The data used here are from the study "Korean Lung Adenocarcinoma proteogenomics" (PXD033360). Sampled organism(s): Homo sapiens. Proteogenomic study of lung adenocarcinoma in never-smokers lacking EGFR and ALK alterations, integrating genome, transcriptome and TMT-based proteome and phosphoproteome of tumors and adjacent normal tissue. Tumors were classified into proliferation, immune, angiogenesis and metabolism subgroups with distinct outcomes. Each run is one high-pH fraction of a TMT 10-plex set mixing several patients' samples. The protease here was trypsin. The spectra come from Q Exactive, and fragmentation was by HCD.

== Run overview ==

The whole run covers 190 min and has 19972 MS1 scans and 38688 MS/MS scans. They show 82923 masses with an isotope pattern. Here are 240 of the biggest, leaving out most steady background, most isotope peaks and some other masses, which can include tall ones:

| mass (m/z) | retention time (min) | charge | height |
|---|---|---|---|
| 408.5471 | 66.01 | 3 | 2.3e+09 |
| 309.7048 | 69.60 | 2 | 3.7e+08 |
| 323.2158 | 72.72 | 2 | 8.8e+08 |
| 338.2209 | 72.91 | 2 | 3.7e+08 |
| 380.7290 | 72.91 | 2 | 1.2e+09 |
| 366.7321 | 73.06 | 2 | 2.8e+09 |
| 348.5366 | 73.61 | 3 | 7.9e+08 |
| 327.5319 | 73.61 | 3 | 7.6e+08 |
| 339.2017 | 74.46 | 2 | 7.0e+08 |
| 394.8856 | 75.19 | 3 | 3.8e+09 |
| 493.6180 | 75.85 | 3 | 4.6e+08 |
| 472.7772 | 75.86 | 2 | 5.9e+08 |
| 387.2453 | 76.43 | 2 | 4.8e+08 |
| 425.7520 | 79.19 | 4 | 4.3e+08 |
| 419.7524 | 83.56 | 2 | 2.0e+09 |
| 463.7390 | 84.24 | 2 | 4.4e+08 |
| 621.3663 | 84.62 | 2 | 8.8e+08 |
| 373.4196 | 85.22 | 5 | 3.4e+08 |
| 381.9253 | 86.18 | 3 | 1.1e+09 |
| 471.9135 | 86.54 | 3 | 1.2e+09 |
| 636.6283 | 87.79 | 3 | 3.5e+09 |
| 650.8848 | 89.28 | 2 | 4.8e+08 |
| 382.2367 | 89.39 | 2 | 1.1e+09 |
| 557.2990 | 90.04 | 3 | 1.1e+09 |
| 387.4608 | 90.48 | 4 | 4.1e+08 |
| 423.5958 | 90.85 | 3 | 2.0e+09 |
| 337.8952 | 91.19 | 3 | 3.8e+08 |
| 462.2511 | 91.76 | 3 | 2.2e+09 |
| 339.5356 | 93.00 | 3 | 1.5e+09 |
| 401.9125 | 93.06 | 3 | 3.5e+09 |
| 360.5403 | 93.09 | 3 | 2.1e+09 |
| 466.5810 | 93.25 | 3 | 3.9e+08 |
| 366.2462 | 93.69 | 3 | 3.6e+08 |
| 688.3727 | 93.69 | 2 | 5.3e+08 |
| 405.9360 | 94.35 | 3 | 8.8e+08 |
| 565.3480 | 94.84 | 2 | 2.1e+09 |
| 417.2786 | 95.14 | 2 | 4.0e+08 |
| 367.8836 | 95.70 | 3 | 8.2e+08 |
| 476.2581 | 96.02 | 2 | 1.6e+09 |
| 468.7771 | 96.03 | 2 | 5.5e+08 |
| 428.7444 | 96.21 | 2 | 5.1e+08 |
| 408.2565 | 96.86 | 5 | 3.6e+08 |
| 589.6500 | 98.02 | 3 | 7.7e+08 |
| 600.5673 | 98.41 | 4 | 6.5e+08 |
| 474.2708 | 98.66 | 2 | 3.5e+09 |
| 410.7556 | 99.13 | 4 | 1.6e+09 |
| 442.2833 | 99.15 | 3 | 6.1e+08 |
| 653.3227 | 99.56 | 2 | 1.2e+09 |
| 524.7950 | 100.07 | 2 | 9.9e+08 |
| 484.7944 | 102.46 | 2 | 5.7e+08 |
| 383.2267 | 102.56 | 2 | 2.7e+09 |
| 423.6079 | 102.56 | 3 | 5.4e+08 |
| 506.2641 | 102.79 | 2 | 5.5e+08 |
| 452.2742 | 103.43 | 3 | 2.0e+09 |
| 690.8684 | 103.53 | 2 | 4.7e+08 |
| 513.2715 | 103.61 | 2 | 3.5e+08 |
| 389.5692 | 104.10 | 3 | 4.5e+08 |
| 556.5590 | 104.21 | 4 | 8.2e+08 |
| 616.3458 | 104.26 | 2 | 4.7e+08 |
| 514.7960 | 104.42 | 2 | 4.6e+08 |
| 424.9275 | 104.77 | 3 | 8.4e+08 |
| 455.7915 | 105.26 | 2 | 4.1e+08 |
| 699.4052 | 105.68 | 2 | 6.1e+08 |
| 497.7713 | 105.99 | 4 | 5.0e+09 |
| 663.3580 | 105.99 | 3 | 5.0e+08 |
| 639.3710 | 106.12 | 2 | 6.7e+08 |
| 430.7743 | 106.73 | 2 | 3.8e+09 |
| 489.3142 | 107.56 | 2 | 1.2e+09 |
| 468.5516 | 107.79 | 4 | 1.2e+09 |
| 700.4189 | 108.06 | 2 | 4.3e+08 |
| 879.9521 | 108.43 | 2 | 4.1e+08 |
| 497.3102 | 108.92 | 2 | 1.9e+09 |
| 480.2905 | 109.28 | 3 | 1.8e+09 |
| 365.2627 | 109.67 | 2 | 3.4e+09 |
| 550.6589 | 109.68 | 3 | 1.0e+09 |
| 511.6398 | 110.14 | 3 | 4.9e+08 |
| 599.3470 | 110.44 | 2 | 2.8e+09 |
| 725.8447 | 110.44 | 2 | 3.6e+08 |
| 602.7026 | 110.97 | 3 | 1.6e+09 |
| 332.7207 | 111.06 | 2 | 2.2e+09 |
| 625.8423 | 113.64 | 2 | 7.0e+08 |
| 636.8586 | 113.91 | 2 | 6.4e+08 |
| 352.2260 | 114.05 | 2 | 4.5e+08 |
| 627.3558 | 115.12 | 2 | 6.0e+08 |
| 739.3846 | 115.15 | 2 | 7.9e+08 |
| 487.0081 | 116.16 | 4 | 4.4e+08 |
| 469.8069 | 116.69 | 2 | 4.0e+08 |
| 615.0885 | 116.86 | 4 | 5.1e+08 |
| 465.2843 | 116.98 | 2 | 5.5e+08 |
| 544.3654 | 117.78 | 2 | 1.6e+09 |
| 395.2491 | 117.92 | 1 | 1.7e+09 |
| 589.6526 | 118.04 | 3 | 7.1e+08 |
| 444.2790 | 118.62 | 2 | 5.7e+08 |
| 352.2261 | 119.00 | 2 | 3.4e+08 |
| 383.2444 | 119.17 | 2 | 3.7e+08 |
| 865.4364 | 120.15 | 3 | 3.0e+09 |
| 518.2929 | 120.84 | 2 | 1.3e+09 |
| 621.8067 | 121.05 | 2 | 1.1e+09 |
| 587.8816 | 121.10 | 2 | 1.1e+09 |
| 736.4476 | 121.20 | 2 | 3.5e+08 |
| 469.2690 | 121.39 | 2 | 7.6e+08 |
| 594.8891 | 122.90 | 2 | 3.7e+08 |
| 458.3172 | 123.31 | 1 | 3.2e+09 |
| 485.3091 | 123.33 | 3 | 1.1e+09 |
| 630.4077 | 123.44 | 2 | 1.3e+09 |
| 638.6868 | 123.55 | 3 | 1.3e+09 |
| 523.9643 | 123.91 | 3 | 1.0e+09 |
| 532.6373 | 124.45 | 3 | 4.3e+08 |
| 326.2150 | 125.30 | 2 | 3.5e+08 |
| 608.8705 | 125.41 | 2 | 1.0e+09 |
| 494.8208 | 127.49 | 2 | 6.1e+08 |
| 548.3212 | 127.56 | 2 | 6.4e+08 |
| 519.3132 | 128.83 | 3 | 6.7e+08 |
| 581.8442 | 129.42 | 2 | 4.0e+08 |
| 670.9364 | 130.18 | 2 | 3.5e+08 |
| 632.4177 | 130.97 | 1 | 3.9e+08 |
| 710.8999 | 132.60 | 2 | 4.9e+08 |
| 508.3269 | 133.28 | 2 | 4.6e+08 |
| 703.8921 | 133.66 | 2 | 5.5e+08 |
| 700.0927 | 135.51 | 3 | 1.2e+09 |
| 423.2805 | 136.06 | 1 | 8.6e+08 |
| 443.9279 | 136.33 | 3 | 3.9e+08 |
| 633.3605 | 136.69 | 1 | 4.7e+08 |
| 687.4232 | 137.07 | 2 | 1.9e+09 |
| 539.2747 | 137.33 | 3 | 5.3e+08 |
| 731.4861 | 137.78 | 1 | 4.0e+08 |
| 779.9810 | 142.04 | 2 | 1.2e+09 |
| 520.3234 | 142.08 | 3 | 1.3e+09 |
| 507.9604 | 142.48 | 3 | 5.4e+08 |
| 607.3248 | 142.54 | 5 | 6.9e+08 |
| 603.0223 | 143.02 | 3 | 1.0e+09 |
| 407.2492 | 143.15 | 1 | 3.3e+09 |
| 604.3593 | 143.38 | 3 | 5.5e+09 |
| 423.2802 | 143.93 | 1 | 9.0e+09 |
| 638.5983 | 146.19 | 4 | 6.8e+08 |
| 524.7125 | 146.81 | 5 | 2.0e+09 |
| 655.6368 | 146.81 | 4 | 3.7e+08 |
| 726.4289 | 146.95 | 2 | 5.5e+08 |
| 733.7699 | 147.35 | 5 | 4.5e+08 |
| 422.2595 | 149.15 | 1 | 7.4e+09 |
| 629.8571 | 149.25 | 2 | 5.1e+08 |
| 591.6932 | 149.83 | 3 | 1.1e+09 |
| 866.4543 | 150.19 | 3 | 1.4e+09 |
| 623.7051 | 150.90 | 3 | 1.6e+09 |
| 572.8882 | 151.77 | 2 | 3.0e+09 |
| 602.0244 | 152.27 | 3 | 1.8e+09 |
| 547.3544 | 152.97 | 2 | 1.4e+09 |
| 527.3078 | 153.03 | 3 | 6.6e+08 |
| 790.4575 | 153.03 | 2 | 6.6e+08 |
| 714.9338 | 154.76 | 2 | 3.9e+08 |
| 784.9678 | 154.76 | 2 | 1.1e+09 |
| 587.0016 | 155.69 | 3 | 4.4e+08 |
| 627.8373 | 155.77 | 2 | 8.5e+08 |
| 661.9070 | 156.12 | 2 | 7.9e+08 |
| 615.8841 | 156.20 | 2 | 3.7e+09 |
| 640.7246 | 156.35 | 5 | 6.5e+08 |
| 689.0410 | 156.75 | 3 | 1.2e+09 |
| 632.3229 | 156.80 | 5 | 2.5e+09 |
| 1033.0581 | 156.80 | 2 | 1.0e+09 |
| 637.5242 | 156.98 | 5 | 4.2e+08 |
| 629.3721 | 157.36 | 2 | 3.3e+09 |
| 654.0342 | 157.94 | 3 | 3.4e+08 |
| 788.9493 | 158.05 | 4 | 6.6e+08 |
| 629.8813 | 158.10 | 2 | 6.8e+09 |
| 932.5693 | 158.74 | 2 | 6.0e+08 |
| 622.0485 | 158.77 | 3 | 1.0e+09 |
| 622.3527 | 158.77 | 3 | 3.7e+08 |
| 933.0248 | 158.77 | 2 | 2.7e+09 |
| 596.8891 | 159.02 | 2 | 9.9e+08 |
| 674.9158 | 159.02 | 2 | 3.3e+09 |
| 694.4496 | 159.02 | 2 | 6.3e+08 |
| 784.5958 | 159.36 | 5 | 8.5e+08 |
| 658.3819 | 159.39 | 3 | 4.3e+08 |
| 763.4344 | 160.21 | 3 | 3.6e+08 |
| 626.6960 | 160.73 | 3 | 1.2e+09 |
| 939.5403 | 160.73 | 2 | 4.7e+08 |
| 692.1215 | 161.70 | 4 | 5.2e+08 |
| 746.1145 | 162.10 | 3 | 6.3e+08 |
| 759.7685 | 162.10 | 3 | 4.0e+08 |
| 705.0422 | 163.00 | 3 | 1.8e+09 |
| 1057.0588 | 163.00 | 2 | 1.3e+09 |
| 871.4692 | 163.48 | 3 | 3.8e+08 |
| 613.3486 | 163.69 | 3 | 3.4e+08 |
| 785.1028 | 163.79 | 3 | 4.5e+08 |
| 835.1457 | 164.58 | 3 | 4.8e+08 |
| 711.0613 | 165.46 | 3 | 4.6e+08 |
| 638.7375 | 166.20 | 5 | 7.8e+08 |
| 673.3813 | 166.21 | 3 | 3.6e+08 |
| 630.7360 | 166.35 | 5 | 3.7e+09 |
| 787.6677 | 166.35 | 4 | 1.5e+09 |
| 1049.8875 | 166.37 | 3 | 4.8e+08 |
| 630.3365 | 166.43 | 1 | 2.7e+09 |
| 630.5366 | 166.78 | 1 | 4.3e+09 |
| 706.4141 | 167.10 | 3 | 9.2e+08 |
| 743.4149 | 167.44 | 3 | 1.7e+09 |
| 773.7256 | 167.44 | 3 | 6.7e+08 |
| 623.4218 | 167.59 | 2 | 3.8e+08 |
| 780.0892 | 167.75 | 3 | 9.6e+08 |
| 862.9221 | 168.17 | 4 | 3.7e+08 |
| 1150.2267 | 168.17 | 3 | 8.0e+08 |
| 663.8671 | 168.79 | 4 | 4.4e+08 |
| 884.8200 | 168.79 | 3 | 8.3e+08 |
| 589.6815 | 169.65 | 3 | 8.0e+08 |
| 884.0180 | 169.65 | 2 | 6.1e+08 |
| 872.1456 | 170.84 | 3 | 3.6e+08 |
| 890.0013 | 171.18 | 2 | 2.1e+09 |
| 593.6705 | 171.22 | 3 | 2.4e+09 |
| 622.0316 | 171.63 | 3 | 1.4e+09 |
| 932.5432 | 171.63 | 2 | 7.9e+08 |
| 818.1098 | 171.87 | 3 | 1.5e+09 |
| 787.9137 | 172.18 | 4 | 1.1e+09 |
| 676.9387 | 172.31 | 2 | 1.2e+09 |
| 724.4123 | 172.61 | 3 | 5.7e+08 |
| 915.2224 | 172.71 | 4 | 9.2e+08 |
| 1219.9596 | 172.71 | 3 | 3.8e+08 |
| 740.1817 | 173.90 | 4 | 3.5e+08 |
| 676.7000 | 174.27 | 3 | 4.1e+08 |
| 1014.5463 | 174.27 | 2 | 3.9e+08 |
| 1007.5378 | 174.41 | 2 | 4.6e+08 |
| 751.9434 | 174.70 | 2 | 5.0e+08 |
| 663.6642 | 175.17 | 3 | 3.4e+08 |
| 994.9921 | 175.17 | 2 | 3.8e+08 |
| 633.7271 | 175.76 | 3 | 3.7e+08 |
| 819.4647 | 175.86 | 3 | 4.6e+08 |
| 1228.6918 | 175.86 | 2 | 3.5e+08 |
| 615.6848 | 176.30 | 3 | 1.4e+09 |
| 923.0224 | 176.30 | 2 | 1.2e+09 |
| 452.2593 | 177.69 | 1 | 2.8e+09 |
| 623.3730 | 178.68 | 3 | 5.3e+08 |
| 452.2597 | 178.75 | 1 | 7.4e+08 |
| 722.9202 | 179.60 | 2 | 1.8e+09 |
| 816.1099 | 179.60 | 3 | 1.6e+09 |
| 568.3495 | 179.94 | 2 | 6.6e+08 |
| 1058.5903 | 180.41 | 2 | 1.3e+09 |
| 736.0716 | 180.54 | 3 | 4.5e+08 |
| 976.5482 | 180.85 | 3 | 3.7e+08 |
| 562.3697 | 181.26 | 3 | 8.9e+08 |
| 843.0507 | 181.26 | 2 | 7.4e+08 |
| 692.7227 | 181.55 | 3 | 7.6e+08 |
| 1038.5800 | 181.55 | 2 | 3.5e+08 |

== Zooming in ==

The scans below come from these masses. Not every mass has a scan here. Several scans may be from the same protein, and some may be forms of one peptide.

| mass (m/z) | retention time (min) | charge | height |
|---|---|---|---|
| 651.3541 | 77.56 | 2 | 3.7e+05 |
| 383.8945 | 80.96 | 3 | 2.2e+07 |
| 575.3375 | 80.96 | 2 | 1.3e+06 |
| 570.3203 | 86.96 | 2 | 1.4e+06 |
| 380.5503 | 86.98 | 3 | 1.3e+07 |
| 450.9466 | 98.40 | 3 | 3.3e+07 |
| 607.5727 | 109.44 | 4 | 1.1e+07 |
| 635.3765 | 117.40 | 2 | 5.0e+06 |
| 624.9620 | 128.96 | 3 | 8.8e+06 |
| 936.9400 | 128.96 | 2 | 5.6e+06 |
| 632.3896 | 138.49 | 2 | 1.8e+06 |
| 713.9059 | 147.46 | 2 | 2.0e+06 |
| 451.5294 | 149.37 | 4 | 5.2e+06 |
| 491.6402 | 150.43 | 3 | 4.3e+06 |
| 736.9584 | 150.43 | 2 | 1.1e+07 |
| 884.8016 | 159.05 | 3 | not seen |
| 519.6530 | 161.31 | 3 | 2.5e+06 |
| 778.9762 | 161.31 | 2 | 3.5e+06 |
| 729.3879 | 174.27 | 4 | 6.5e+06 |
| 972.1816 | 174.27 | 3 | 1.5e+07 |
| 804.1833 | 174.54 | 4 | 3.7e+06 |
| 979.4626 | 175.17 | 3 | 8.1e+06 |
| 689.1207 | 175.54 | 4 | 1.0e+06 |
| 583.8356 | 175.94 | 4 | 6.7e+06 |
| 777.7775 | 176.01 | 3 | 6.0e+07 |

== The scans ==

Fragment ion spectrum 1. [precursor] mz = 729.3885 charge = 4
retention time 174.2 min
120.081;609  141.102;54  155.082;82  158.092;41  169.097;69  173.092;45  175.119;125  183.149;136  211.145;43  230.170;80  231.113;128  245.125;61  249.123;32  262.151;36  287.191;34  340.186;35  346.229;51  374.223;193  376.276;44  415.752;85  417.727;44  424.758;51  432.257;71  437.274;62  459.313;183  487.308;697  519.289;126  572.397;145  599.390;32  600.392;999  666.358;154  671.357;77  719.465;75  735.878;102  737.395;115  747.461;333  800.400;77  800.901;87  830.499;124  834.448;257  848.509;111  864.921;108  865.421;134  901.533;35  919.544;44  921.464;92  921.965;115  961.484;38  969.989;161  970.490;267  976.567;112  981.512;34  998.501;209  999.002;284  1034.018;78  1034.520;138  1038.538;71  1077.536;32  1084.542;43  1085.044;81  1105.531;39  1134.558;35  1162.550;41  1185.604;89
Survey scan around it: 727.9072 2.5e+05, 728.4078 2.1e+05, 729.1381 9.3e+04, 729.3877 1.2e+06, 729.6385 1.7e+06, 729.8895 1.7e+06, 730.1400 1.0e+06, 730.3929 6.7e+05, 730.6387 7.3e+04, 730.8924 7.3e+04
Leading candidate: (+229.16)-GSLLFTAGPLEEERFGFPAFSGISR - very high
Protein: Biliverdin reductase A (BLVRA, P53004)
Matched peaks: b4 = 600.392 | b3 = 487.308 | imm. F = 120.081 | b5 = 747.461 | y18(2+) isotope = 999.002 | y17(2+) isotope = 970.490 | y8 = 834.448 | y18(2+) = 998.501 | b2 = 374.223 | a3 = 459.313 | y17(2+) = 969.989 | y6 = 666.358 | a4 = 572.397 | y19(2+) isotope = 1034.520 | int. PL-CO = 183.149 | y15(2+) isotope = 865.421 | int. FT-H2O = 231.113 | y5 = 519.289 | y1 = 175.119 | b6-H2O = 830.499 | y16(2+) isotope = 921.965 | y7 = 737.395 | b8 = 976.567 | b6 = 848.509 | y15(2+) = 864.921 | y13(2+) = 735.878 | y16(2+) = 921.464 | y11 = 1185.604 | y14(2+) isotope = 800.901 | int. GP = 155.082 | y20(2+) isotope = 1085.044 | whole tag = 230.170 | y19(2+) = 1034.018 | y12(2+) = 671.357 | y14(2+) = 800.400 | a5 = 719.465 | y10 = 1038.538 | y4 = 432.257 | int. PA = 169.097 | y2-NH3 = 245.125 | int. PA-CO = 141.102 | a2 = 346.229 | int. TA = 173.092 | b7 = 919.544 | y8(2+) = 417.727 | int. PL = 211.145 | y20(2+) = 1084.542 | y1-NH3 = 158.092 | y17-NH3(2+) = 961.484 | y2 = 262.151 | b7-H2O = 901.533 | int. PLE = 340.186 | b1 = 287.191 | y9 = 981.512 | int. FT = 249.123

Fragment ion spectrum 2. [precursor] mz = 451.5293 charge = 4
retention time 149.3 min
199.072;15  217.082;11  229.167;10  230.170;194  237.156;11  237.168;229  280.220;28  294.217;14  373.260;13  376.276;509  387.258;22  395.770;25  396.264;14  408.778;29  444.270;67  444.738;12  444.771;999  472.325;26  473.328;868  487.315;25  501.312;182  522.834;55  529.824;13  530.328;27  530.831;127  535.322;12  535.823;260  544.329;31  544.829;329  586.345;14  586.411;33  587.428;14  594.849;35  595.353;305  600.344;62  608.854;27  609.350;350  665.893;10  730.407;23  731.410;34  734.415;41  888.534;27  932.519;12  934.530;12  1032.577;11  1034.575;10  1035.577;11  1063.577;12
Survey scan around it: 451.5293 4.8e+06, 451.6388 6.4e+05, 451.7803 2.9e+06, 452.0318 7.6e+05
Leading candidate: (+229.16)-K(+229.16)WDLSELPK(+229.16) - very high
Protein: Probable ATP-dependent RNA helicase DDX17 (DDX17, Q92841)
Matched peaks: b3(2+) = 444.771 | y2 = 473.328 | y1 = 376.276 | b6(2+) = 609.350 | b5(2+) = 544.829 | b5-H2O(2+) = 535.823 | y2(2+) = 237.168 | whole tag = 230.170 | b4(2+) = 501.312 | b6-H2O(2+) = 600.344 | y3 = 586.411 | b3 = 888.534 | b2(2+) = 387.258 | int. SE-H2O = 199.072 | b1(2+) = 294.217 | b1 = 587.428 | int. SE = 217.082 | b7(2+) = 665.893

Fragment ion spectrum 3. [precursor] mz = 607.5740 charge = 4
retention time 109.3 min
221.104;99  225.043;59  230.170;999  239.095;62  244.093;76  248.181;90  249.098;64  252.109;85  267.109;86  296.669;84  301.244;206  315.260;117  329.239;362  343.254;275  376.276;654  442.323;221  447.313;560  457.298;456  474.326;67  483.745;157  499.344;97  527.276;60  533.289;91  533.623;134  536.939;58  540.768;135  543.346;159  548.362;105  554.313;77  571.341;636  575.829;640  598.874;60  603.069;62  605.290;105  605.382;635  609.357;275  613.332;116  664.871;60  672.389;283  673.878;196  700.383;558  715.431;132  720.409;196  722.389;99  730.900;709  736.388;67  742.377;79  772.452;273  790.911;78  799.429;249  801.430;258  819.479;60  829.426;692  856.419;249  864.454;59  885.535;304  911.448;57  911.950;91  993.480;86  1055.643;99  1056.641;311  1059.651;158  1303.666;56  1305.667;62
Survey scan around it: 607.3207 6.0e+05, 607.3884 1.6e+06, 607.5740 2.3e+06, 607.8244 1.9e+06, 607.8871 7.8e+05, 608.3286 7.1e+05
Leading candidate: (+229.16)-LNNEEHNELREVDGTAK(+229.16) as its M+1 isotope - very high
Protein: Receptor-interacting serine/threonine-protein kinase 1 (RIPK1, Q13546)
Matched peaks: whole tag = 230.170 | y11(2+) = 730.900 | b5 = 829.426 | y1 = 376.276 | b3 = 571.341 | y4 = 605.382 | y2 = 447.313 | b4 = 700.383 | b2 = 457.298 | a4 = 672.389 | y9(2+) = 609.357 | b1 = 343.254 | a5 = 801.430 | y12(2+) = 799.429 | y5 = 720.409 | y10(2+) = 673.878 | a3 = 543.346 | b6(2+) = 483.745 | b7(2+) = 540.768 | y12(3+) isotope = 533.623 | a1 = 315.260 | b8(2+) = 605.290 | y3 = 548.362 | y11-NH3(2+) = 722.389 | b13(2+) isotope = 911.950 | y12(3+) = 533.289 | int. EH = 267.109 | int. HN = 252.109 | y12-NH3(2+) = 790.911 | b3-NH3 = 554.313 | int. NE = 244.093 | int. EH-H2O = 249.098 | precursor-NH3(4+) = 603.069 | y10-H2O(2+) = 664.871 | y6 = 819.479 | b13(2+) = 911.448

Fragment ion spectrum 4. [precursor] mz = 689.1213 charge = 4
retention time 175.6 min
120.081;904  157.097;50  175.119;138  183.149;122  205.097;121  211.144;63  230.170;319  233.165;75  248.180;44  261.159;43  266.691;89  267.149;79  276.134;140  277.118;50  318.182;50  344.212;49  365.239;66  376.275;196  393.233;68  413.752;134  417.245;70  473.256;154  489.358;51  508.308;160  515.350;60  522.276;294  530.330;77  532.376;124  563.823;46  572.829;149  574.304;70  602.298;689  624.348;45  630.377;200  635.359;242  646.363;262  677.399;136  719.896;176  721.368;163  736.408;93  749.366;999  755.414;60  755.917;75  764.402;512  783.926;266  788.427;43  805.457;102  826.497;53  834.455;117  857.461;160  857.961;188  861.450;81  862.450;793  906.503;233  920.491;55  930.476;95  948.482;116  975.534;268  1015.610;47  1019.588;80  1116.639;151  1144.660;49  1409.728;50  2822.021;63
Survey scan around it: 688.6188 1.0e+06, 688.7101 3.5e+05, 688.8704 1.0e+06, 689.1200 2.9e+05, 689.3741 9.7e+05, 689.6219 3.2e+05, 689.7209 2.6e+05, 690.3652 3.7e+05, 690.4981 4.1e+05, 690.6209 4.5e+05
Leading candidate: (+229.16)-NEEFLLFGAFFEATM(+15.99)IDRK(+229.16) as its M+1 isotope - high
Protein: Fer-1-like protein 6 (FER1L6, Q2WGJ9)
Matched peaks: b4 = 749.366 | imm. F = 120.081 | b5 = 862.450 | b3 = 602.298 | whole tag = 230.170 | b6 = 975.534 | y3-NH3 = 630.377 | y1 = 376.275 | a4 = 721.368 | b2 = 473.256 | int. FGA = 276.134 | y2 = 532.376 | int. FG = 205.097 | a5 = 834.455 | y2(2+) = 266.691 | int. FL-CO = 233.165 | a3 = 574.304 | y2-NH3 = 515.350 | int. EF = 277.118 | int. LFG = 318.182 | b1 = 344.212 | y7-CH4SO = 1015.610 | int. FL = 261.159

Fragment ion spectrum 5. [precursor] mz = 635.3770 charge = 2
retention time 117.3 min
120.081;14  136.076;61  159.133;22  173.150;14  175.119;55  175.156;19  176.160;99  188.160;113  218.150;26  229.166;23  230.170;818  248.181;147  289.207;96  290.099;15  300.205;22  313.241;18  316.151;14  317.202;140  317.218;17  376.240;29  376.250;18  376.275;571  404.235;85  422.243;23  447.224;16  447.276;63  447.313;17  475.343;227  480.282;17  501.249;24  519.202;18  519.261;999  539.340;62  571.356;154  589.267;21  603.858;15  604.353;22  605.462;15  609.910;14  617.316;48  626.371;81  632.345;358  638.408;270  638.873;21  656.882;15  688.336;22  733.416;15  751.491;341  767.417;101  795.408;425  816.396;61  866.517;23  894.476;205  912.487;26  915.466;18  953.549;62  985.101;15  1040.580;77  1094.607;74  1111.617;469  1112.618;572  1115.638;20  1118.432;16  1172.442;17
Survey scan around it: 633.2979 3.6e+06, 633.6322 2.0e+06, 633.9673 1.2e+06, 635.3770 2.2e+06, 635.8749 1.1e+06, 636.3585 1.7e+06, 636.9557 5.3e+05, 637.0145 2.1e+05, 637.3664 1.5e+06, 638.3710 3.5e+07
Leading candidate: (+229.16)-SSDIYVK(+229.16) - very high
Protein: Fer-1-like protein 6 (FER1L6, Q2WGJ9)
Matched peaks: b3 = 519.261 | whole tag = 230.170 | y1 = 376.275 | b5 = 795.408 | b4 = 632.345 | y4 = 751.491 | y3 = 638.408 | y2 = 475.343 | b6 = 894.476 | b1 = 317.202 | a5 = 767.417 | a1 = 289.207 | b2 = 404.235 | precursor-H2O(2+) = 626.371 | y6 = 953.549 | imm. Y = 136.076 | a2 = 376.240 | b3-H2O = 501.249 | y5 = 866.517 | a4 = 604.353 | y4(2+) = 376.250 | int. SDI = 316.151

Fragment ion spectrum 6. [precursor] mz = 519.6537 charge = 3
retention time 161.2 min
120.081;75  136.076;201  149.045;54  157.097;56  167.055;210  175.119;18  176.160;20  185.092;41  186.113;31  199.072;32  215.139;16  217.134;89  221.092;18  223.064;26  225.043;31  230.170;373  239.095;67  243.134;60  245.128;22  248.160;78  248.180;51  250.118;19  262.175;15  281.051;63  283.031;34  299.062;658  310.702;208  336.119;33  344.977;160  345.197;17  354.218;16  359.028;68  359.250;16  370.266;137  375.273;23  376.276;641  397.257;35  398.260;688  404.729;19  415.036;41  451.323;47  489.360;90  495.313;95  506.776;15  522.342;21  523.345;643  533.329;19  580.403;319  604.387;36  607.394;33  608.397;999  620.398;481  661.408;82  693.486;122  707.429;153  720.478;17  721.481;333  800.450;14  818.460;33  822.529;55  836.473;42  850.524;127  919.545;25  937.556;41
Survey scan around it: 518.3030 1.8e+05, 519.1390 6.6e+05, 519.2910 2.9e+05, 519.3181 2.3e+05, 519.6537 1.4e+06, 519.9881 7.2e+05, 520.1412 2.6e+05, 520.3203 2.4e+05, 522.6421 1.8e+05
Leading candidate: (+229.16)-PAPLLESPFK(+229.16) - very high
Protein: AP-3 complex subunit beta-1 (AP3B1, O00203)
Matched peaks: b4 = 608.397 | b2 = 398.260 | y2 = 523.345 | y1 = 376.276 | y3 = 620.398 | whole tag = 230.170 | b5 = 721.481 | a4 = 580.403 | y3(2+) = 310.702 | y4 = 707.429 | a2 = 370.266 | b6 = 850.524 | a5 = 693.486 | b3 = 495.313 | int. PF-CO = 217.134 | imm. F = 120.081 | int. LE = 243.134 | int. SP-CO = 157.097 | a6 = 822.529 | y5 = 836.473 | int. SP = 185.092 | b7 = 937.556 | y5-H2O = 818.460 | b7-H2O = 919.545 | int. PF = 245.128 | y4(2+) = 354.218 | int. LE-CO = 215.139 | y1-NH3 = 359.250 | y2(2+) = 262.175

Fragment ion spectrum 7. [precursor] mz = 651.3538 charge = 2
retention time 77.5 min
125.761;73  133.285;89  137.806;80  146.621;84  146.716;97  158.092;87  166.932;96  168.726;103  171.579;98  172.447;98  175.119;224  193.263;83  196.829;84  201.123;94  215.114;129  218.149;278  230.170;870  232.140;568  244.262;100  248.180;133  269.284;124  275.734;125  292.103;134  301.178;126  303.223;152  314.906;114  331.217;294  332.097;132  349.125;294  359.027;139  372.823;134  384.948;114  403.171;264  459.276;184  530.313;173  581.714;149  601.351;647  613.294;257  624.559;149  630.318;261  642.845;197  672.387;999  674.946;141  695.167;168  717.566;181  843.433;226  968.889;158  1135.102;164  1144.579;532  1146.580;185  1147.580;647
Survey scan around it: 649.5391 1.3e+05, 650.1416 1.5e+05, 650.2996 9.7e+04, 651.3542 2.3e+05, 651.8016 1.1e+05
Leading candidate: (+229.16)-TQAAAPATEGR - very high
Protein: Rho GTPase-activating protein 6 (ARHGAP6, O43182)
Matched peaks: b5 = 672.387 | whole tag = 230.170 | b4 = 601.351 | y2 = 232.140 | b1 = 331.217 | y6 = 630.318 | y6-NH3 = 613.294 | y9 = 843.433 | y1 = 175.119 | precursor-NH3(2+) = 642.845 | b2 = 459.276 | b3 = 530.313 | a1 = 303.223 | y2-NH3 = 215.114 | y1-NH3 = 158.092

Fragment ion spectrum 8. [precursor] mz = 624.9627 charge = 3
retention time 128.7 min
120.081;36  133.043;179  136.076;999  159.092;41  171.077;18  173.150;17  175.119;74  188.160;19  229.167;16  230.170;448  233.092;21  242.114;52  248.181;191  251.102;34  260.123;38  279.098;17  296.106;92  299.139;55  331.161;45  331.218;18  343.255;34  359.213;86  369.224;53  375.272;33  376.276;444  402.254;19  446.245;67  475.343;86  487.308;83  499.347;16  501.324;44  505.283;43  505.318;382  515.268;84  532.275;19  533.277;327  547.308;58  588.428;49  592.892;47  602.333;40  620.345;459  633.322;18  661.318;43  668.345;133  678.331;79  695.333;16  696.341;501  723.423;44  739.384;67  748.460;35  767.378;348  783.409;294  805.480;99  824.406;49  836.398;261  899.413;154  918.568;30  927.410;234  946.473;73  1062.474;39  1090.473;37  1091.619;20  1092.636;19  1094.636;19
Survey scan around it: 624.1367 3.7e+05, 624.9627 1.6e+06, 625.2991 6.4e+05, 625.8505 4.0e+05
Leading candidate: (+229.16)-ESSYAC(+57.02)YYDEK(+229.16) - very high
Protein: Legumain (LGMN, Q99538)
Matched peaks: imm. Y = 136.076 | b4 = 696.341 | y3 = 620.345 | whole tag = 230.170 | y1 = 376.276 | y2 = 505.318 | b5 = 767.378 | b3 = 533.277 | y4 = 783.409 | b6 = 927.410 | imm. C(cam) = 133.043 | a6 = 899.413 | a4 = 668.345 | b1 = 359.213 | b3-H2O = 515.268 | y2-H2O = 487.308 | b4-H2O = 678.331 | y5 = 946.473 | b2 = 446.245 | a5 = 739.384 | a3 = 505.283 | y3-H2O = 602.333 | a7 = 1062.474 | b7 = 1090.473 | int. SY = 251.102 | int. SY-H2O = 233.092 | a1 = 331.218 | int. YD = 279.098

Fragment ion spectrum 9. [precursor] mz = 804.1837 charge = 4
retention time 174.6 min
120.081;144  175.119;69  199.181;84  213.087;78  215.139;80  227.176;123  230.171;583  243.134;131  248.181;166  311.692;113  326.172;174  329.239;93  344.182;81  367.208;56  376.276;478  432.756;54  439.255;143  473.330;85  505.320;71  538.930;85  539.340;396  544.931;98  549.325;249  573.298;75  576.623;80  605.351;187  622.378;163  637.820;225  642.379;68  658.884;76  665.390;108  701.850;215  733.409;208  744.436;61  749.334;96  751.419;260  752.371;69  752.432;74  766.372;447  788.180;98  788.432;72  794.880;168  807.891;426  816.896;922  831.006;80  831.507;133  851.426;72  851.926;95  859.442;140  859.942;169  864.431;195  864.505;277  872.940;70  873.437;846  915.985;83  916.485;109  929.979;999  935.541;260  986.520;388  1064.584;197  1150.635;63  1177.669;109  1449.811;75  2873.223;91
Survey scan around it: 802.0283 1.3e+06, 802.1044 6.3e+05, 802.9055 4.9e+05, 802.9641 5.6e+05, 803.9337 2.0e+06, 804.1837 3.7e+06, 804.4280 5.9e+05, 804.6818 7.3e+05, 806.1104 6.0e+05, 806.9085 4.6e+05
Leading candidate: (+229.16)-GASAGREWTEQETLLLLEALEM(+15.99)YK(+229.16) as its M+1 isotope - high
Protein: SWI/SNF complex subunit SMARCC1 (SMARCC1, Q92922)
Matched peaks: b15(2+) = 929.979 | b13(2+) = 816.896 | b14(2+) = 873.437 | whole tag = 230.171 | y1 = 376.276 | b12(2+) = 766.372 | b13-H2O(2+) = 807.891 | y2 = 539.340 | b16(2+) = 986.520 | y5-CH4SO = 864.505 | y6-CH4SO = 935.541 | y4-CH4SO = 751.419 | b10(2+) = 637.820 | b11(2+) = 701.850 | y7-CH4SO = 1064.584 | b14-H2O(2+) = 864.431 | int. ETL-H2O = 326.172 | y3-CH4SO = 622.378 | int. LE = 243.134 | int. LL = 227.176 | y8-CH4SO = 1177.669 | int. LL-CO = 199.181 | int. ETL = 344.182 | int. TL = 215.139 | b9(2+) = 573.298 | y10-H2O = 1449.811

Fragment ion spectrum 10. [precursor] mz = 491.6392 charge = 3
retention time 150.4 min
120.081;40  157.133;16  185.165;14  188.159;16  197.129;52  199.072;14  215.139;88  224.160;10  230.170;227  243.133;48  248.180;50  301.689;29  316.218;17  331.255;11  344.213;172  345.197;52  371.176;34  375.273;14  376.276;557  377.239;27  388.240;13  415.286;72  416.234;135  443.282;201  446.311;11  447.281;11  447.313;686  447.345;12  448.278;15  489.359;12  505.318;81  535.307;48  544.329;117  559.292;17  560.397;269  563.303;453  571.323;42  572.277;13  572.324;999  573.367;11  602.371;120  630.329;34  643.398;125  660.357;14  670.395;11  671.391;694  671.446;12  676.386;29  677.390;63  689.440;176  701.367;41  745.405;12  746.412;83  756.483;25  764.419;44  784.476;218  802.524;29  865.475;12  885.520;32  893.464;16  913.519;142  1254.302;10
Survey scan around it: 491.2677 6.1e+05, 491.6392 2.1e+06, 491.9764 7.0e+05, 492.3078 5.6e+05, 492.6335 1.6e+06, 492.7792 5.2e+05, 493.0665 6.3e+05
Leading candidate: (+229.16)-NVEVIELAK(+229.16) - very high
Protein: AP-3 complex subunit beta-1 (AP3B1, O00203)
Matched peaks: b3 = 572.324 | b4 = 671.391 | y2 = 447.313 | y1 = 376.276 | y3 = 560.397 | whole tag = 230.170 | b5 = 784.476 | b2 = 443.282 | y4 = 689.440 | b1 = 344.213 | b6 = 913.519 | a4 = 643.398 | a3 = 544.329 | int. IE-CO = 215.139 | a2 = 415.286 | int. IE = 243.133 | a6 = 885.520 | y5 = 802.524 | y8(3+) = 377.239 | a5 = 756.483 | a1 = 316.218 | y2(2+) = 224.160

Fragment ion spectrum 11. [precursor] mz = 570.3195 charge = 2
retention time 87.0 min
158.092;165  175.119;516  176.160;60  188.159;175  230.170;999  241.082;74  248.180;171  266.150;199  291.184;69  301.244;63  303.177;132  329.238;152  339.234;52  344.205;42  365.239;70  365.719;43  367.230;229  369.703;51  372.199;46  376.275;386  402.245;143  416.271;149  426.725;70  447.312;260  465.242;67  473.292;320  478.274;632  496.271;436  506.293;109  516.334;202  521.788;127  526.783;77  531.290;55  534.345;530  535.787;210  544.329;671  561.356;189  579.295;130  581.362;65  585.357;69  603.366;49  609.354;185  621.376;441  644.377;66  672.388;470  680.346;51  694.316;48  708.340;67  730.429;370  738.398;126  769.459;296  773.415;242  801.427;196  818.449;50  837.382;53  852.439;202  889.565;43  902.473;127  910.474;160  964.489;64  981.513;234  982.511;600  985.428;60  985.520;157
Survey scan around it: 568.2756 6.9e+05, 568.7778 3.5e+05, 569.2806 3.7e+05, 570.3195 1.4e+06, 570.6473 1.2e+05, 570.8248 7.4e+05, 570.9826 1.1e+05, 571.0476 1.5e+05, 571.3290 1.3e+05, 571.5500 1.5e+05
Leading candidate: (+229.16)-HEIENLR - high; or (+229.16)-HELENLR - very low
Protein: Inverted formin-2 (INF2, Q27J81) (or a close relative)
Matched peaks for the leading candidate: whole tag = 230.170 | y1 = 175.119 | b2 = 496.271 | y6 = 773.415 | b1 = 367.230 | b5 = 852.439 | y4(2+) = 266.150 | b3 = 609.354 | y1-NH3 = 158.092 | y3 = 402.245 | b4 = 738.398 | b5(2+) = 426.725 | y5 = 644.377 | a3 = 581.362 | y4 = 531.290 | a1 = 339.234 | b4(2+) = 369.703

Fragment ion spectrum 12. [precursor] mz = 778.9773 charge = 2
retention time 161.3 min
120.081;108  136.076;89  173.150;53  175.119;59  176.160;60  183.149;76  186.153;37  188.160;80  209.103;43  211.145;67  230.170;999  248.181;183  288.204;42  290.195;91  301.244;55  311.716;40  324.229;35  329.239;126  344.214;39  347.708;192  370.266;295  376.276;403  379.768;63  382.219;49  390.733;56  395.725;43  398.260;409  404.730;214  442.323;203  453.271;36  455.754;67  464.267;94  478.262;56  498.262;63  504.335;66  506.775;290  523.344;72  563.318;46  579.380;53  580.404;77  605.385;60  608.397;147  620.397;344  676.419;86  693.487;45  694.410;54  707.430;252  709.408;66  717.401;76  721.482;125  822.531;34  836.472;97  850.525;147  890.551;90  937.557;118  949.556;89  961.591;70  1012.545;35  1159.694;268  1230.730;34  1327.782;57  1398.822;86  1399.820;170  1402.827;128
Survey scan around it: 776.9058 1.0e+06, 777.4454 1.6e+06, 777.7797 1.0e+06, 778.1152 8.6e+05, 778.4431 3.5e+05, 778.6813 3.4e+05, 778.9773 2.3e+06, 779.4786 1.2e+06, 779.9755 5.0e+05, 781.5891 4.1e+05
Same neutral mass as scan 6, at another charge and at about the same time. Recurring here: that scan's b5, b6, b7, y1, y2, y3, y4 and y5.
Leading candidate: (+229.16)-PAPLLESPFK(+229.16) - very high
Protein: AP-3 complex subunit beta-1 (AP3B1, O00203)
Matched peaks: whole tag = 230.170 | b2 = 398.260 | y1 = 376.276 | y3 = 620.397 | a2 = 370.266 | y8 = 1159.694 | y4 = 707.430 | b4 = 608.397 | b6 = 850.525 | b5 = 721.482 | b7 = 937.557 | imm. F = 120.081 | y5 = 836.472 | y6 = 949.556 | a4 = 580.404 | y2 = 523.344 | a5 = 693.487 | int. PLLE = 453.271 | int. PLL = 324.229 | a6 = 822.531 | y9 = 1230.730

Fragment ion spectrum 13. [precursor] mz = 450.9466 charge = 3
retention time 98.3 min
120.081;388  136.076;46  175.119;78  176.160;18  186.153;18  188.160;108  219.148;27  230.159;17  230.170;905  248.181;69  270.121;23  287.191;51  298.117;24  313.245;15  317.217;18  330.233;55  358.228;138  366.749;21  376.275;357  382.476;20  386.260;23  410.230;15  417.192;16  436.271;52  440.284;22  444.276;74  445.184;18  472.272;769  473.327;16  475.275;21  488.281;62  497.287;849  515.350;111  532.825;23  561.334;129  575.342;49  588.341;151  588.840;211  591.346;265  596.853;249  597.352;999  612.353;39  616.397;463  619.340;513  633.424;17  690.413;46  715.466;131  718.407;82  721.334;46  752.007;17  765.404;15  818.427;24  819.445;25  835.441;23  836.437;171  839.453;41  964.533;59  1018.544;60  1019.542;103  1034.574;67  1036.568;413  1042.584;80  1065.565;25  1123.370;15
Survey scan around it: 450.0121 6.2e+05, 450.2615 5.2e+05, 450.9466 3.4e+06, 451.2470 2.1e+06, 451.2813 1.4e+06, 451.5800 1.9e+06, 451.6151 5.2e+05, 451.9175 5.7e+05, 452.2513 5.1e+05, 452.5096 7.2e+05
Leading candidate: (+229.16)-GANFVTRK(+229.16) - very high
Protein: GDP-mannose 4,6 dehydratase (GMDS, O60547)
Matched peaks: whole tag = 230.170 | b3 = 472.272 | b4 = 619.340 | y3-NH3 = 616.397 | imm. F = 120.081 | y1 = 376.275 | a4 = 591.346 | b2 = 358.228 | y4-NH3 = 715.466 | y2-NH3 = 515.350 | b5 = 718.407 | a3 = 444.276 | b7(2+) = 488.281 | a2 = 330.233 | b1 = 287.191 | a5 = 690.413 | y7(2+) = 532.825 | y5(2+) = 440.284 | y4(2+) = 366.749 | y3(2+) = 317.217 | y3 = 633.424

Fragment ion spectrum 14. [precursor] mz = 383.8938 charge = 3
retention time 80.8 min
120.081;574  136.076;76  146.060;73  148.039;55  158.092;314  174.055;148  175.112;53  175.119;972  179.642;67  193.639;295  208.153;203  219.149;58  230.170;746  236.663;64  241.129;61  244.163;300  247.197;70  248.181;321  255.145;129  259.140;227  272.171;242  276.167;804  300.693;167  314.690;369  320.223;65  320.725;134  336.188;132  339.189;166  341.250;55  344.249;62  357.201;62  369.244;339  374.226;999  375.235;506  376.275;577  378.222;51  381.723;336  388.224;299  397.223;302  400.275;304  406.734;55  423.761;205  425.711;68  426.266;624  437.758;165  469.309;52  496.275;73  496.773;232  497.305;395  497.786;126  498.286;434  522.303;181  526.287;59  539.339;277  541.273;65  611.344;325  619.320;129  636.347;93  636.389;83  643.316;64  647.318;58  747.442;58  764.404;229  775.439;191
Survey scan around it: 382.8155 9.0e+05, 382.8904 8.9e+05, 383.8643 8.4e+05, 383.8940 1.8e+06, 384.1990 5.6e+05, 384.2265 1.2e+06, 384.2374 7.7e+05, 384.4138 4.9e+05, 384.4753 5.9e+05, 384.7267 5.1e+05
Leading candidate: (+229.16)-RGANFVTR - very high
Protein: GDP-mannose 4,6 dehydratase (GMDS, O60547)
Matched peaks: y1 = 175.119 | y2 = 276.167 | whole tag = 230.170 | b2-NH3 = 426.266 | imm. F = 120.081 | y3 = 375.235 | b3-NH3 = 497.305 | b4(2+) = 314.690 | b4-NH3 = 611.344 | y1-NH3 = 158.092 | b5(2+) = 388.224 | b1(2+) = 193.639 | y7 = 764.404 | y2-NH3 = 259.140 | b5 = 775.439 | y4 = 522.303 | b6(2+) = 437.758 | y5-NH3 = 619.320 | y5 = 636.347 | a5 = 747.442 | precursor-NH3(3+) = 378.222

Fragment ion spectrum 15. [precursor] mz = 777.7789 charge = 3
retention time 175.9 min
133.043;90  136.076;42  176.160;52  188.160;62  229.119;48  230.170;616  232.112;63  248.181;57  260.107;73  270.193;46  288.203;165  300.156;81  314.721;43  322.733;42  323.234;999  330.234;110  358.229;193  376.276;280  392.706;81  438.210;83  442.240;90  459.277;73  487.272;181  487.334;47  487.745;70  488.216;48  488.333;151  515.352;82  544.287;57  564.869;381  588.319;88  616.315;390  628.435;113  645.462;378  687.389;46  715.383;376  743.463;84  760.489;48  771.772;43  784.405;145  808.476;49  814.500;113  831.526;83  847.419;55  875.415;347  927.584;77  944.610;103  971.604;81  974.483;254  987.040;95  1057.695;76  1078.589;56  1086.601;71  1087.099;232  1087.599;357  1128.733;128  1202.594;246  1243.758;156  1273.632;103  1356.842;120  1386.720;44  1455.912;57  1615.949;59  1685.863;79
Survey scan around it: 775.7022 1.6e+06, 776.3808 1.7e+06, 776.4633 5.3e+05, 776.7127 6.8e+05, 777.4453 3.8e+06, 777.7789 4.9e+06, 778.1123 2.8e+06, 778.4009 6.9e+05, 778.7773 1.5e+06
Leading candidate: (+229.16)-QEEVC(+57.02)VIDALLADIRK(+229.16) as its M+1 isotope - very high
Protein: Inverted formin-2 (INF2, Q27J81)
Matched peaks: y3(2+) = 323.234 | whole tag = 230.170 | b3 = 616.315 | y8(2+) = 564.869 | y3 = 645.462 | b4 = 715.383 | b5 = 875.415 | y1 = 376.276 | b6 = 974.483 | b8 = 1202.594 | b1 = 358.229 | b2 = 487.272 | y9 = 1243.758 | y8 = 1128.733 | y10 = 1356.842 | y3-NH3 = 628.435 | y5-NH3 = 814.500 | a1 = 330.234 | y6 = 944.610 | b9 = 1273.632 | imm. C(cam) = 133.043 | a3 = 588.319 | y4-NH3 = 743.463 | y5 = 831.526 | y2-NH3 = 515.352 | int. IDA = 300.156 | b13 = 1685.863 | y6-NH3 = 927.584 | y7 = 1057.695 | a2 = 459.277 | int. VC(+57.02) = 260.107 | int. VC(+57.02)-CO = 232.112 | y12 = 1615.949 | y11 = 1455.912 | a5 = 847.419 | y12(2+) = 808.476 | int. EVC(+57.02)V = 488.216 | y4 = 760.489 | int. EV = 229.119 | int. IR = 270.193 | a4 = 687.389 | b10 = 1386.720 | y3-NH3(2+) = 314.721 | precursor-NH3(3+) = 771.772

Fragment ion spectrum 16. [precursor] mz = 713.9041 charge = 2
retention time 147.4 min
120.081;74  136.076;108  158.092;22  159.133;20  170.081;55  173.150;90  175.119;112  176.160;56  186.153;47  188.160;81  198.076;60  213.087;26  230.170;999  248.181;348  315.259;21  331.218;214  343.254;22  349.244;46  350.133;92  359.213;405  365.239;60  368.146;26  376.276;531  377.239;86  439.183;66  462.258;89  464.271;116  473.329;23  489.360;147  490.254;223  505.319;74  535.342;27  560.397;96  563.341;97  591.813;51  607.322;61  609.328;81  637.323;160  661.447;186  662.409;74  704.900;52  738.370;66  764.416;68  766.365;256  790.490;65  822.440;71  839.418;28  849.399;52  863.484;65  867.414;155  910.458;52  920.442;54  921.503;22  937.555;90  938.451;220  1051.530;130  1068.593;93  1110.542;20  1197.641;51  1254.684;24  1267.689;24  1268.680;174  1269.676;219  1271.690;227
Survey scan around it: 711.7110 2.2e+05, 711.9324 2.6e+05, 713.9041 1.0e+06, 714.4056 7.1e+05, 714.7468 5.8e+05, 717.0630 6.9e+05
Leading candidate: (+229.16)-EMFETAIK(+229.16) - very high
Protein: General transcription factor II-I (GTF2I, P78347)
Matched peaks: whole tag = 230.170 | y1 = 376.276 | b1 = 359.213 | b4 = 766.365 | b2 = 490.254 | b6 = 938.451 | a1 = 331.218 | y4 = 661.447 | b3 = 637.323 | b5 = 867.414 | y2 = 489.360 | b7 = 1051.530 | y3 = 560.397 | y7 = 1068.593 | y6 = 937.555 | a2 = 462.258 | a3 = 609.328 | imm. F = 120.081 | a4 = 738.370 | y5 = 790.490 | b6-H2O = 920.442 | b5-H2O = 849.399 | a6 = 910.458 | precursor-H2O(2+) = 704.900 | a5 = 839.418

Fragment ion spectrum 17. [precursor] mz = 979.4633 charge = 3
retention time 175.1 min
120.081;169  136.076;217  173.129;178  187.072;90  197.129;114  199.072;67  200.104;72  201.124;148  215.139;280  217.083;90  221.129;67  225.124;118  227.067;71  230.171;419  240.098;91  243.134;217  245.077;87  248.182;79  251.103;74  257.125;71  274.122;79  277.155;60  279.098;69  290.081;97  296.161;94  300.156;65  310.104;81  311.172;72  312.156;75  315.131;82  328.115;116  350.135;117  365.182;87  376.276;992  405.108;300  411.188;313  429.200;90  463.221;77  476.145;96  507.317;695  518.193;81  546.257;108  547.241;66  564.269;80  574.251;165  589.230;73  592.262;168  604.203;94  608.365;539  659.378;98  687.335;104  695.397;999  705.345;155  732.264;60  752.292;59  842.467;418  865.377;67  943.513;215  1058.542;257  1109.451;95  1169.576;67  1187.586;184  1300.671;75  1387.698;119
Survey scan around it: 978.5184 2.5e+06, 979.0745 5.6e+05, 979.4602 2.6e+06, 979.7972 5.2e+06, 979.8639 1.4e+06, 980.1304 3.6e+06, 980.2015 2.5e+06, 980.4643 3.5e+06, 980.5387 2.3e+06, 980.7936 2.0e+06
Leading candidate: ELADYLC(+57.02)EDAQQLSLEDTFSTMK(+229.16) - very high
Protein: Inverted formin-2 (INF2, Q27J81)
Matched peaks: y4 = 695.397 | y1 = 376.276 | y2 = 507.317 | y3 = 608.365 | whole tag = 230.171 | y5 = 842.467 | b4-H2O = 411.188 | int. C(+57.02)ED = 405.108 | a2 = 215.139 | y7 = 1058.542 | b2 = 243.134 | imm. Y = 136.076 | y6 = 943.513 | y8 = 1187.586 | int. LS-CO = 173.129 | imm. F = 120.081 | b5 = 592.262 | b5-H2O = 574.251 | b6 = 705.345 | int. LS = 201.124 | y10 = 1387.698 | b2-H2O = 225.124 | int. ADY = 350.135 | b6-H2O = 687.335 | int. C(+57.02)E = 290.081 | int. C(+57.02)EDA = 476.145 | b9 = 1109.451 | b3-H2O = 296.161 | int. AD = 187.072 | int. DT = 217.083 | b4 = 429.200 | int. ED = 245.077 | int. DAQ = 315.131 | int. LC(+57.02)ED = 518.193 | a5 = 564.269 | int. LC(+57.02) = 274.122 | int. LADY = 463.221 | y9 = 1300.671 | int. DY-CO = 251.103 | int. AQ = 200.104 | int. ED-H2O = 227.067 | int. QQ = 257.125 | int. DY = 279.098 | y8-H2O = 1169.576 | b7 = 865.377 | int. DT-H2O = 199.072 | int. LAD = 300.156 | int. YL = 277.155

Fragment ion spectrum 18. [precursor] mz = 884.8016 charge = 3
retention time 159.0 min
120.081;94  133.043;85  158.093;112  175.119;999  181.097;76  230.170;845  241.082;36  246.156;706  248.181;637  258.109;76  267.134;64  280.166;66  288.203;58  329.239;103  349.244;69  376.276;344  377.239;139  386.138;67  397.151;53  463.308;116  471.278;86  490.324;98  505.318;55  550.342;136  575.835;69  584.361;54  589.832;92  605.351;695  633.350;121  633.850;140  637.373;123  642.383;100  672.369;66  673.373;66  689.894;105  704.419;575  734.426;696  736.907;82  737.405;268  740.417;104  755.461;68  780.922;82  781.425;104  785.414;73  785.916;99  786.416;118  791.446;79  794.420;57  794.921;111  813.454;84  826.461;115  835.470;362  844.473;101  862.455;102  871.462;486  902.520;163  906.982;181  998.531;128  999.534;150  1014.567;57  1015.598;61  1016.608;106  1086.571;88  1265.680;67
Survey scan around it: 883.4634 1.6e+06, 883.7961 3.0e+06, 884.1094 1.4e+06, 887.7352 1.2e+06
Leading candidate: (+229.16)-FIDVPTLC(+57.02)EM(+15.99)LSYTPSSSK(+229.16) as its M+3 isotope - high
Protein: Mannose-6-phosphate isomerase (MPI, P34949)
Matched peaks: whole tag = 230.170 | y5 = 734.426 | b3 = 605.351 | b4 = 704.419 | y6 = 835.470 | y1 = 376.276 | b6 = 902.520 | y7 isotope = 999.534 | b1 = 377.239 | y3 = 550.342 | y7 = 998.531 | y4 = 637.373 | y2 = 463.308 | b7 isotope = 1016.608 | precursor-CH4SO(3+) = 862.455 | b2 = 490.324 | imm. F = 120.081 | imm. C(cam) = 133.043 | a1 = 349.244 | b7 = 1015.598

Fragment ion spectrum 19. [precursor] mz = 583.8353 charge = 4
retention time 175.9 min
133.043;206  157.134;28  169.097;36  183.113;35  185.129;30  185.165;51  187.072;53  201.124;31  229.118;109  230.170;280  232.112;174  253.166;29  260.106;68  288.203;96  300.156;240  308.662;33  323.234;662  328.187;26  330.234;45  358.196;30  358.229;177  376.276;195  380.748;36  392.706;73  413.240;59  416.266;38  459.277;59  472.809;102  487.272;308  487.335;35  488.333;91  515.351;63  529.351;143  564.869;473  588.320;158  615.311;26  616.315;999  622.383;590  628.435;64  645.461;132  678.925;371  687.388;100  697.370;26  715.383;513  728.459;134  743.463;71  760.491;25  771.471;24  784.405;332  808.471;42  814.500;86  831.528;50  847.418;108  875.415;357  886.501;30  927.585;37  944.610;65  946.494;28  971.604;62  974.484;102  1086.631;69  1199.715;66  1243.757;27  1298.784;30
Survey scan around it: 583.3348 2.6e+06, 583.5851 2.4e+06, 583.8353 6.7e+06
Leading candidate: (+229.16)-QEEVC(+57.02)VIDALLADIRK(+229.16) as its M+2 isotope - very high
Protein: Inverted formin-2 (INF2, Q27J81)
Matched peaks: b3 = 616.315 | y3(2+) = 323.234 | y9(2+) = 622.383 | b4 = 715.383 | y8(2+) = 564.869 | y10(2+) = 678.925 | b5 = 875.415 | b2 = 487.272 | whole tag = 230.170 | int. IDA = 300.156 | imm. C(cam) = 133.043 | y1 = 376.276 | b1 = 358.229 | int. VC(+57.02)-CO = 232.112 | a3 = 588.320 | y7(2+) = 529.351 | y11(2+) = 728.459 | y3 = 645.461 | int. EV = 229.118 | a5 = 847.418 | y6(2+) = 472.809 | b6 = 974.484 | a4 = 687.388 | y5-NH3 = 814.500 | y4-NH3 = 743.463 | int. VC(+57.02) = 260.106 | y6 = 944.610 | y3-NH3 = 628.435 | y2-NH3 = 515.351 | a2 = 459.277 | int. IDAL = 413.240 | int. DA = 187.072 | y5 = 831.528 | a1 = 330.234 | y12(2+) = 808.471 | y5(2+) = 416.266 | y6-NH3 = 927.585 | y4(2+) = 380.748 | int. EV-CO = 201.124 | int. AL = 185.129 | int. AL-CO = 157.134 | y9 = 1243.757 | int. VID = 328.187 | b4-H2O = 697.370 | y4 = 760.491

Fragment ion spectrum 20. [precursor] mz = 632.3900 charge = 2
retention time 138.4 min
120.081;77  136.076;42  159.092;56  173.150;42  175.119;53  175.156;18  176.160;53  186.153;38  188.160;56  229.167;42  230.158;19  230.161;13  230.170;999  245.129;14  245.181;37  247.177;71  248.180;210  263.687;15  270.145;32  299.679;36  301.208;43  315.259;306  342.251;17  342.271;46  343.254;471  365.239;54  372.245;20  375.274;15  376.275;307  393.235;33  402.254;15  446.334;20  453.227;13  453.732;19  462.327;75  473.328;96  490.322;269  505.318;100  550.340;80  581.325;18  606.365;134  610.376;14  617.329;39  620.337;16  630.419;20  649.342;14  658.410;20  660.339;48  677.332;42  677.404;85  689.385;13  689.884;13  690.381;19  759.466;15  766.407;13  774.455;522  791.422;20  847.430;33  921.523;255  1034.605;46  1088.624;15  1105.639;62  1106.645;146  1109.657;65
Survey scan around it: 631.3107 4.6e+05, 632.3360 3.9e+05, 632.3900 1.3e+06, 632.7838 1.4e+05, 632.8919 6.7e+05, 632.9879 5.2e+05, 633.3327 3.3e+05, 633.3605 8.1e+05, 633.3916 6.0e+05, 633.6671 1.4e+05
Leading candidate: (+229.16)-IFPATEK(+229.16) - very high
Protein: Calcium-binding and coiled-coil domain-containing protein 2 (CALCOCO2, Q13137)
Matched peaks: whole tag = 230.170 | y5 = 774.455 | b1 = 343.254 | y1 = 376.275 | a1 = 315.259 | b2 = 490.322 | y6 = 921.523 | y3 = 606.365 | y2 = 505.318 | y4 = 677.404 | imm. F = 120.081 | a2 = 462.327 | int. PAT = 270.145 | b4 = 658.410 | a4 = 630.419 | b5 = 759.466 | int. FP = 245.129

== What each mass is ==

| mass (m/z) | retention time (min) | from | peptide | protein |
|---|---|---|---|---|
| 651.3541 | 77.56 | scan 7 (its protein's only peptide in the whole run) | (+229.16)-TQAAAPATEGR | ARHGAP6 (rests on one peptide) |
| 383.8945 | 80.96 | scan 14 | (+229.16)-RGANFVTR | GMDS |
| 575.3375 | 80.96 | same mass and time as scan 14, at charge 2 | (+229.16)-RGANFVTR | GMDS |
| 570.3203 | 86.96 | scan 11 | (+229.16)-HEIENLR | INF2 (or a close relative) |
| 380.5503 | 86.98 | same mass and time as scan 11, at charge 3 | (+229.16)-HEIENLR | INF2 (or a close relative) |
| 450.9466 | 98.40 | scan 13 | (+229.16)-GANFVTRK(+229.16) | GMDS |
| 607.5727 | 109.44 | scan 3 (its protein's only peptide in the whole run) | (+229.16)-LNNEEHNELREVDGTAK(+229.16) as its M+1 isotope | RIPK1 (rests on one peptide) |
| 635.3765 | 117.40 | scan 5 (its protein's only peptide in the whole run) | (+229.16)-SSDIYVK(+229.16) | FER1L6 (rests on one peptide) |
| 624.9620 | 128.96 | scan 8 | (+229.16)-ESSYAC(+57.02)YYDEK(+229.16) | LGMN |
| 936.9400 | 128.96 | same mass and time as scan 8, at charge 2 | (+229.16)-ESSYAC(+57.02)YYDEK(+229.16) | LGMN |
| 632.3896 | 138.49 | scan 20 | (+229.16)-IFPATEK(+229.16) | CALCOCO2 |
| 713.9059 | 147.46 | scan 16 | (+229.16)-EMFETAIK(+229.16) | GTF2I |
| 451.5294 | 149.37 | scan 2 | (+229.16)-K(+229.16)WDLSELPK(+229.16) | DDX17 |
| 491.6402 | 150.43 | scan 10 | (+229.16)-NVEVIELAK(+229.16) | AP3B1 |
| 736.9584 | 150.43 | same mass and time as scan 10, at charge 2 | (+229.16)-NVEVIELAK(+229.16) | AP3B1 |
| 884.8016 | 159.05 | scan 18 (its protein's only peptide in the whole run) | (+229.16)-FIDVPTLC(+57.02)EM(+15.99)LSYTPSSSK(+229.16) as its M+3 isotope | MPI (rests on one peptide) |
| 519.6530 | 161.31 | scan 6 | (+229.16)-PAPLLESPFK(+229.16) | AP3B1 |
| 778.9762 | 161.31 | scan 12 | (+229.16)-PAPLLESPFK(+229.16) | AP3B1 |
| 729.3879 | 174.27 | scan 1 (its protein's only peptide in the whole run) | (+229.16)-GSLLFTAGPLEEERFGFPAFSGISR | BLVRA (rests on one peptide) |
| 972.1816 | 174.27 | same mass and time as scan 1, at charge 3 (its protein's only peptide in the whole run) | (+229.16)-GSLLFTAGPLEEERFGFPAFSGISR | BLVRA (rests on one peptide) |
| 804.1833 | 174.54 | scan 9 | (+229.16)-GASAGREWTEQETLLLLEALEM(+15.99)YK(+229.16) as its M+1 isotope | SMARCC1 |
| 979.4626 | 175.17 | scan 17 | ELADYLC(+57.02)EDAQQLSLEDTFSTMK(+229.16) | INF2 |
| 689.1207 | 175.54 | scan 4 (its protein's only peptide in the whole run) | (+229.16)-NEEFLLFGAFFEATM(+15.99)IDRK(+229.16) as its M+1 isotope | FER1L6 (rests on one peptide) |
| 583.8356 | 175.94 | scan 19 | (+229.16)-QEEVC(+57.02)VIDALLADIRK(+229.16) as its M+2 isotope | INF2 |
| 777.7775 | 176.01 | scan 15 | (+229.16)-QEEVC(+57.02)VIDALLADIRK(+229.16) as its M+1 isotope | INF2 |

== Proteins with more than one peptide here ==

- Scans 4 and 5: 2 peptides of Fer-1-like protein 6 (FER1L6, Q2WGJ9). These scans cover residues 476-494 and 1621-1627 of its 1857 residues.
- Scans 6, 10 and 12: 2 peptides of AP-3 complex subunit beta-1 (AP3B1, O00203). These scans cover residues 603-612 and 650-658 of its 1094 residues.
- Scans 11, 15, 17 and 19: 3 peptides of Inverted formin-2 (INF2, Q27J81). These scans cover residues 683-689, 892-914 and 967-982 of its 1249 residues. 1 of the peptides could also come from a close relative.
- Scans 13 and 14: 2 peptides of GDP-mannose 4,6 dehydratase (GMDS, O60547). These scans cover residues 214-222 of its 372 residues.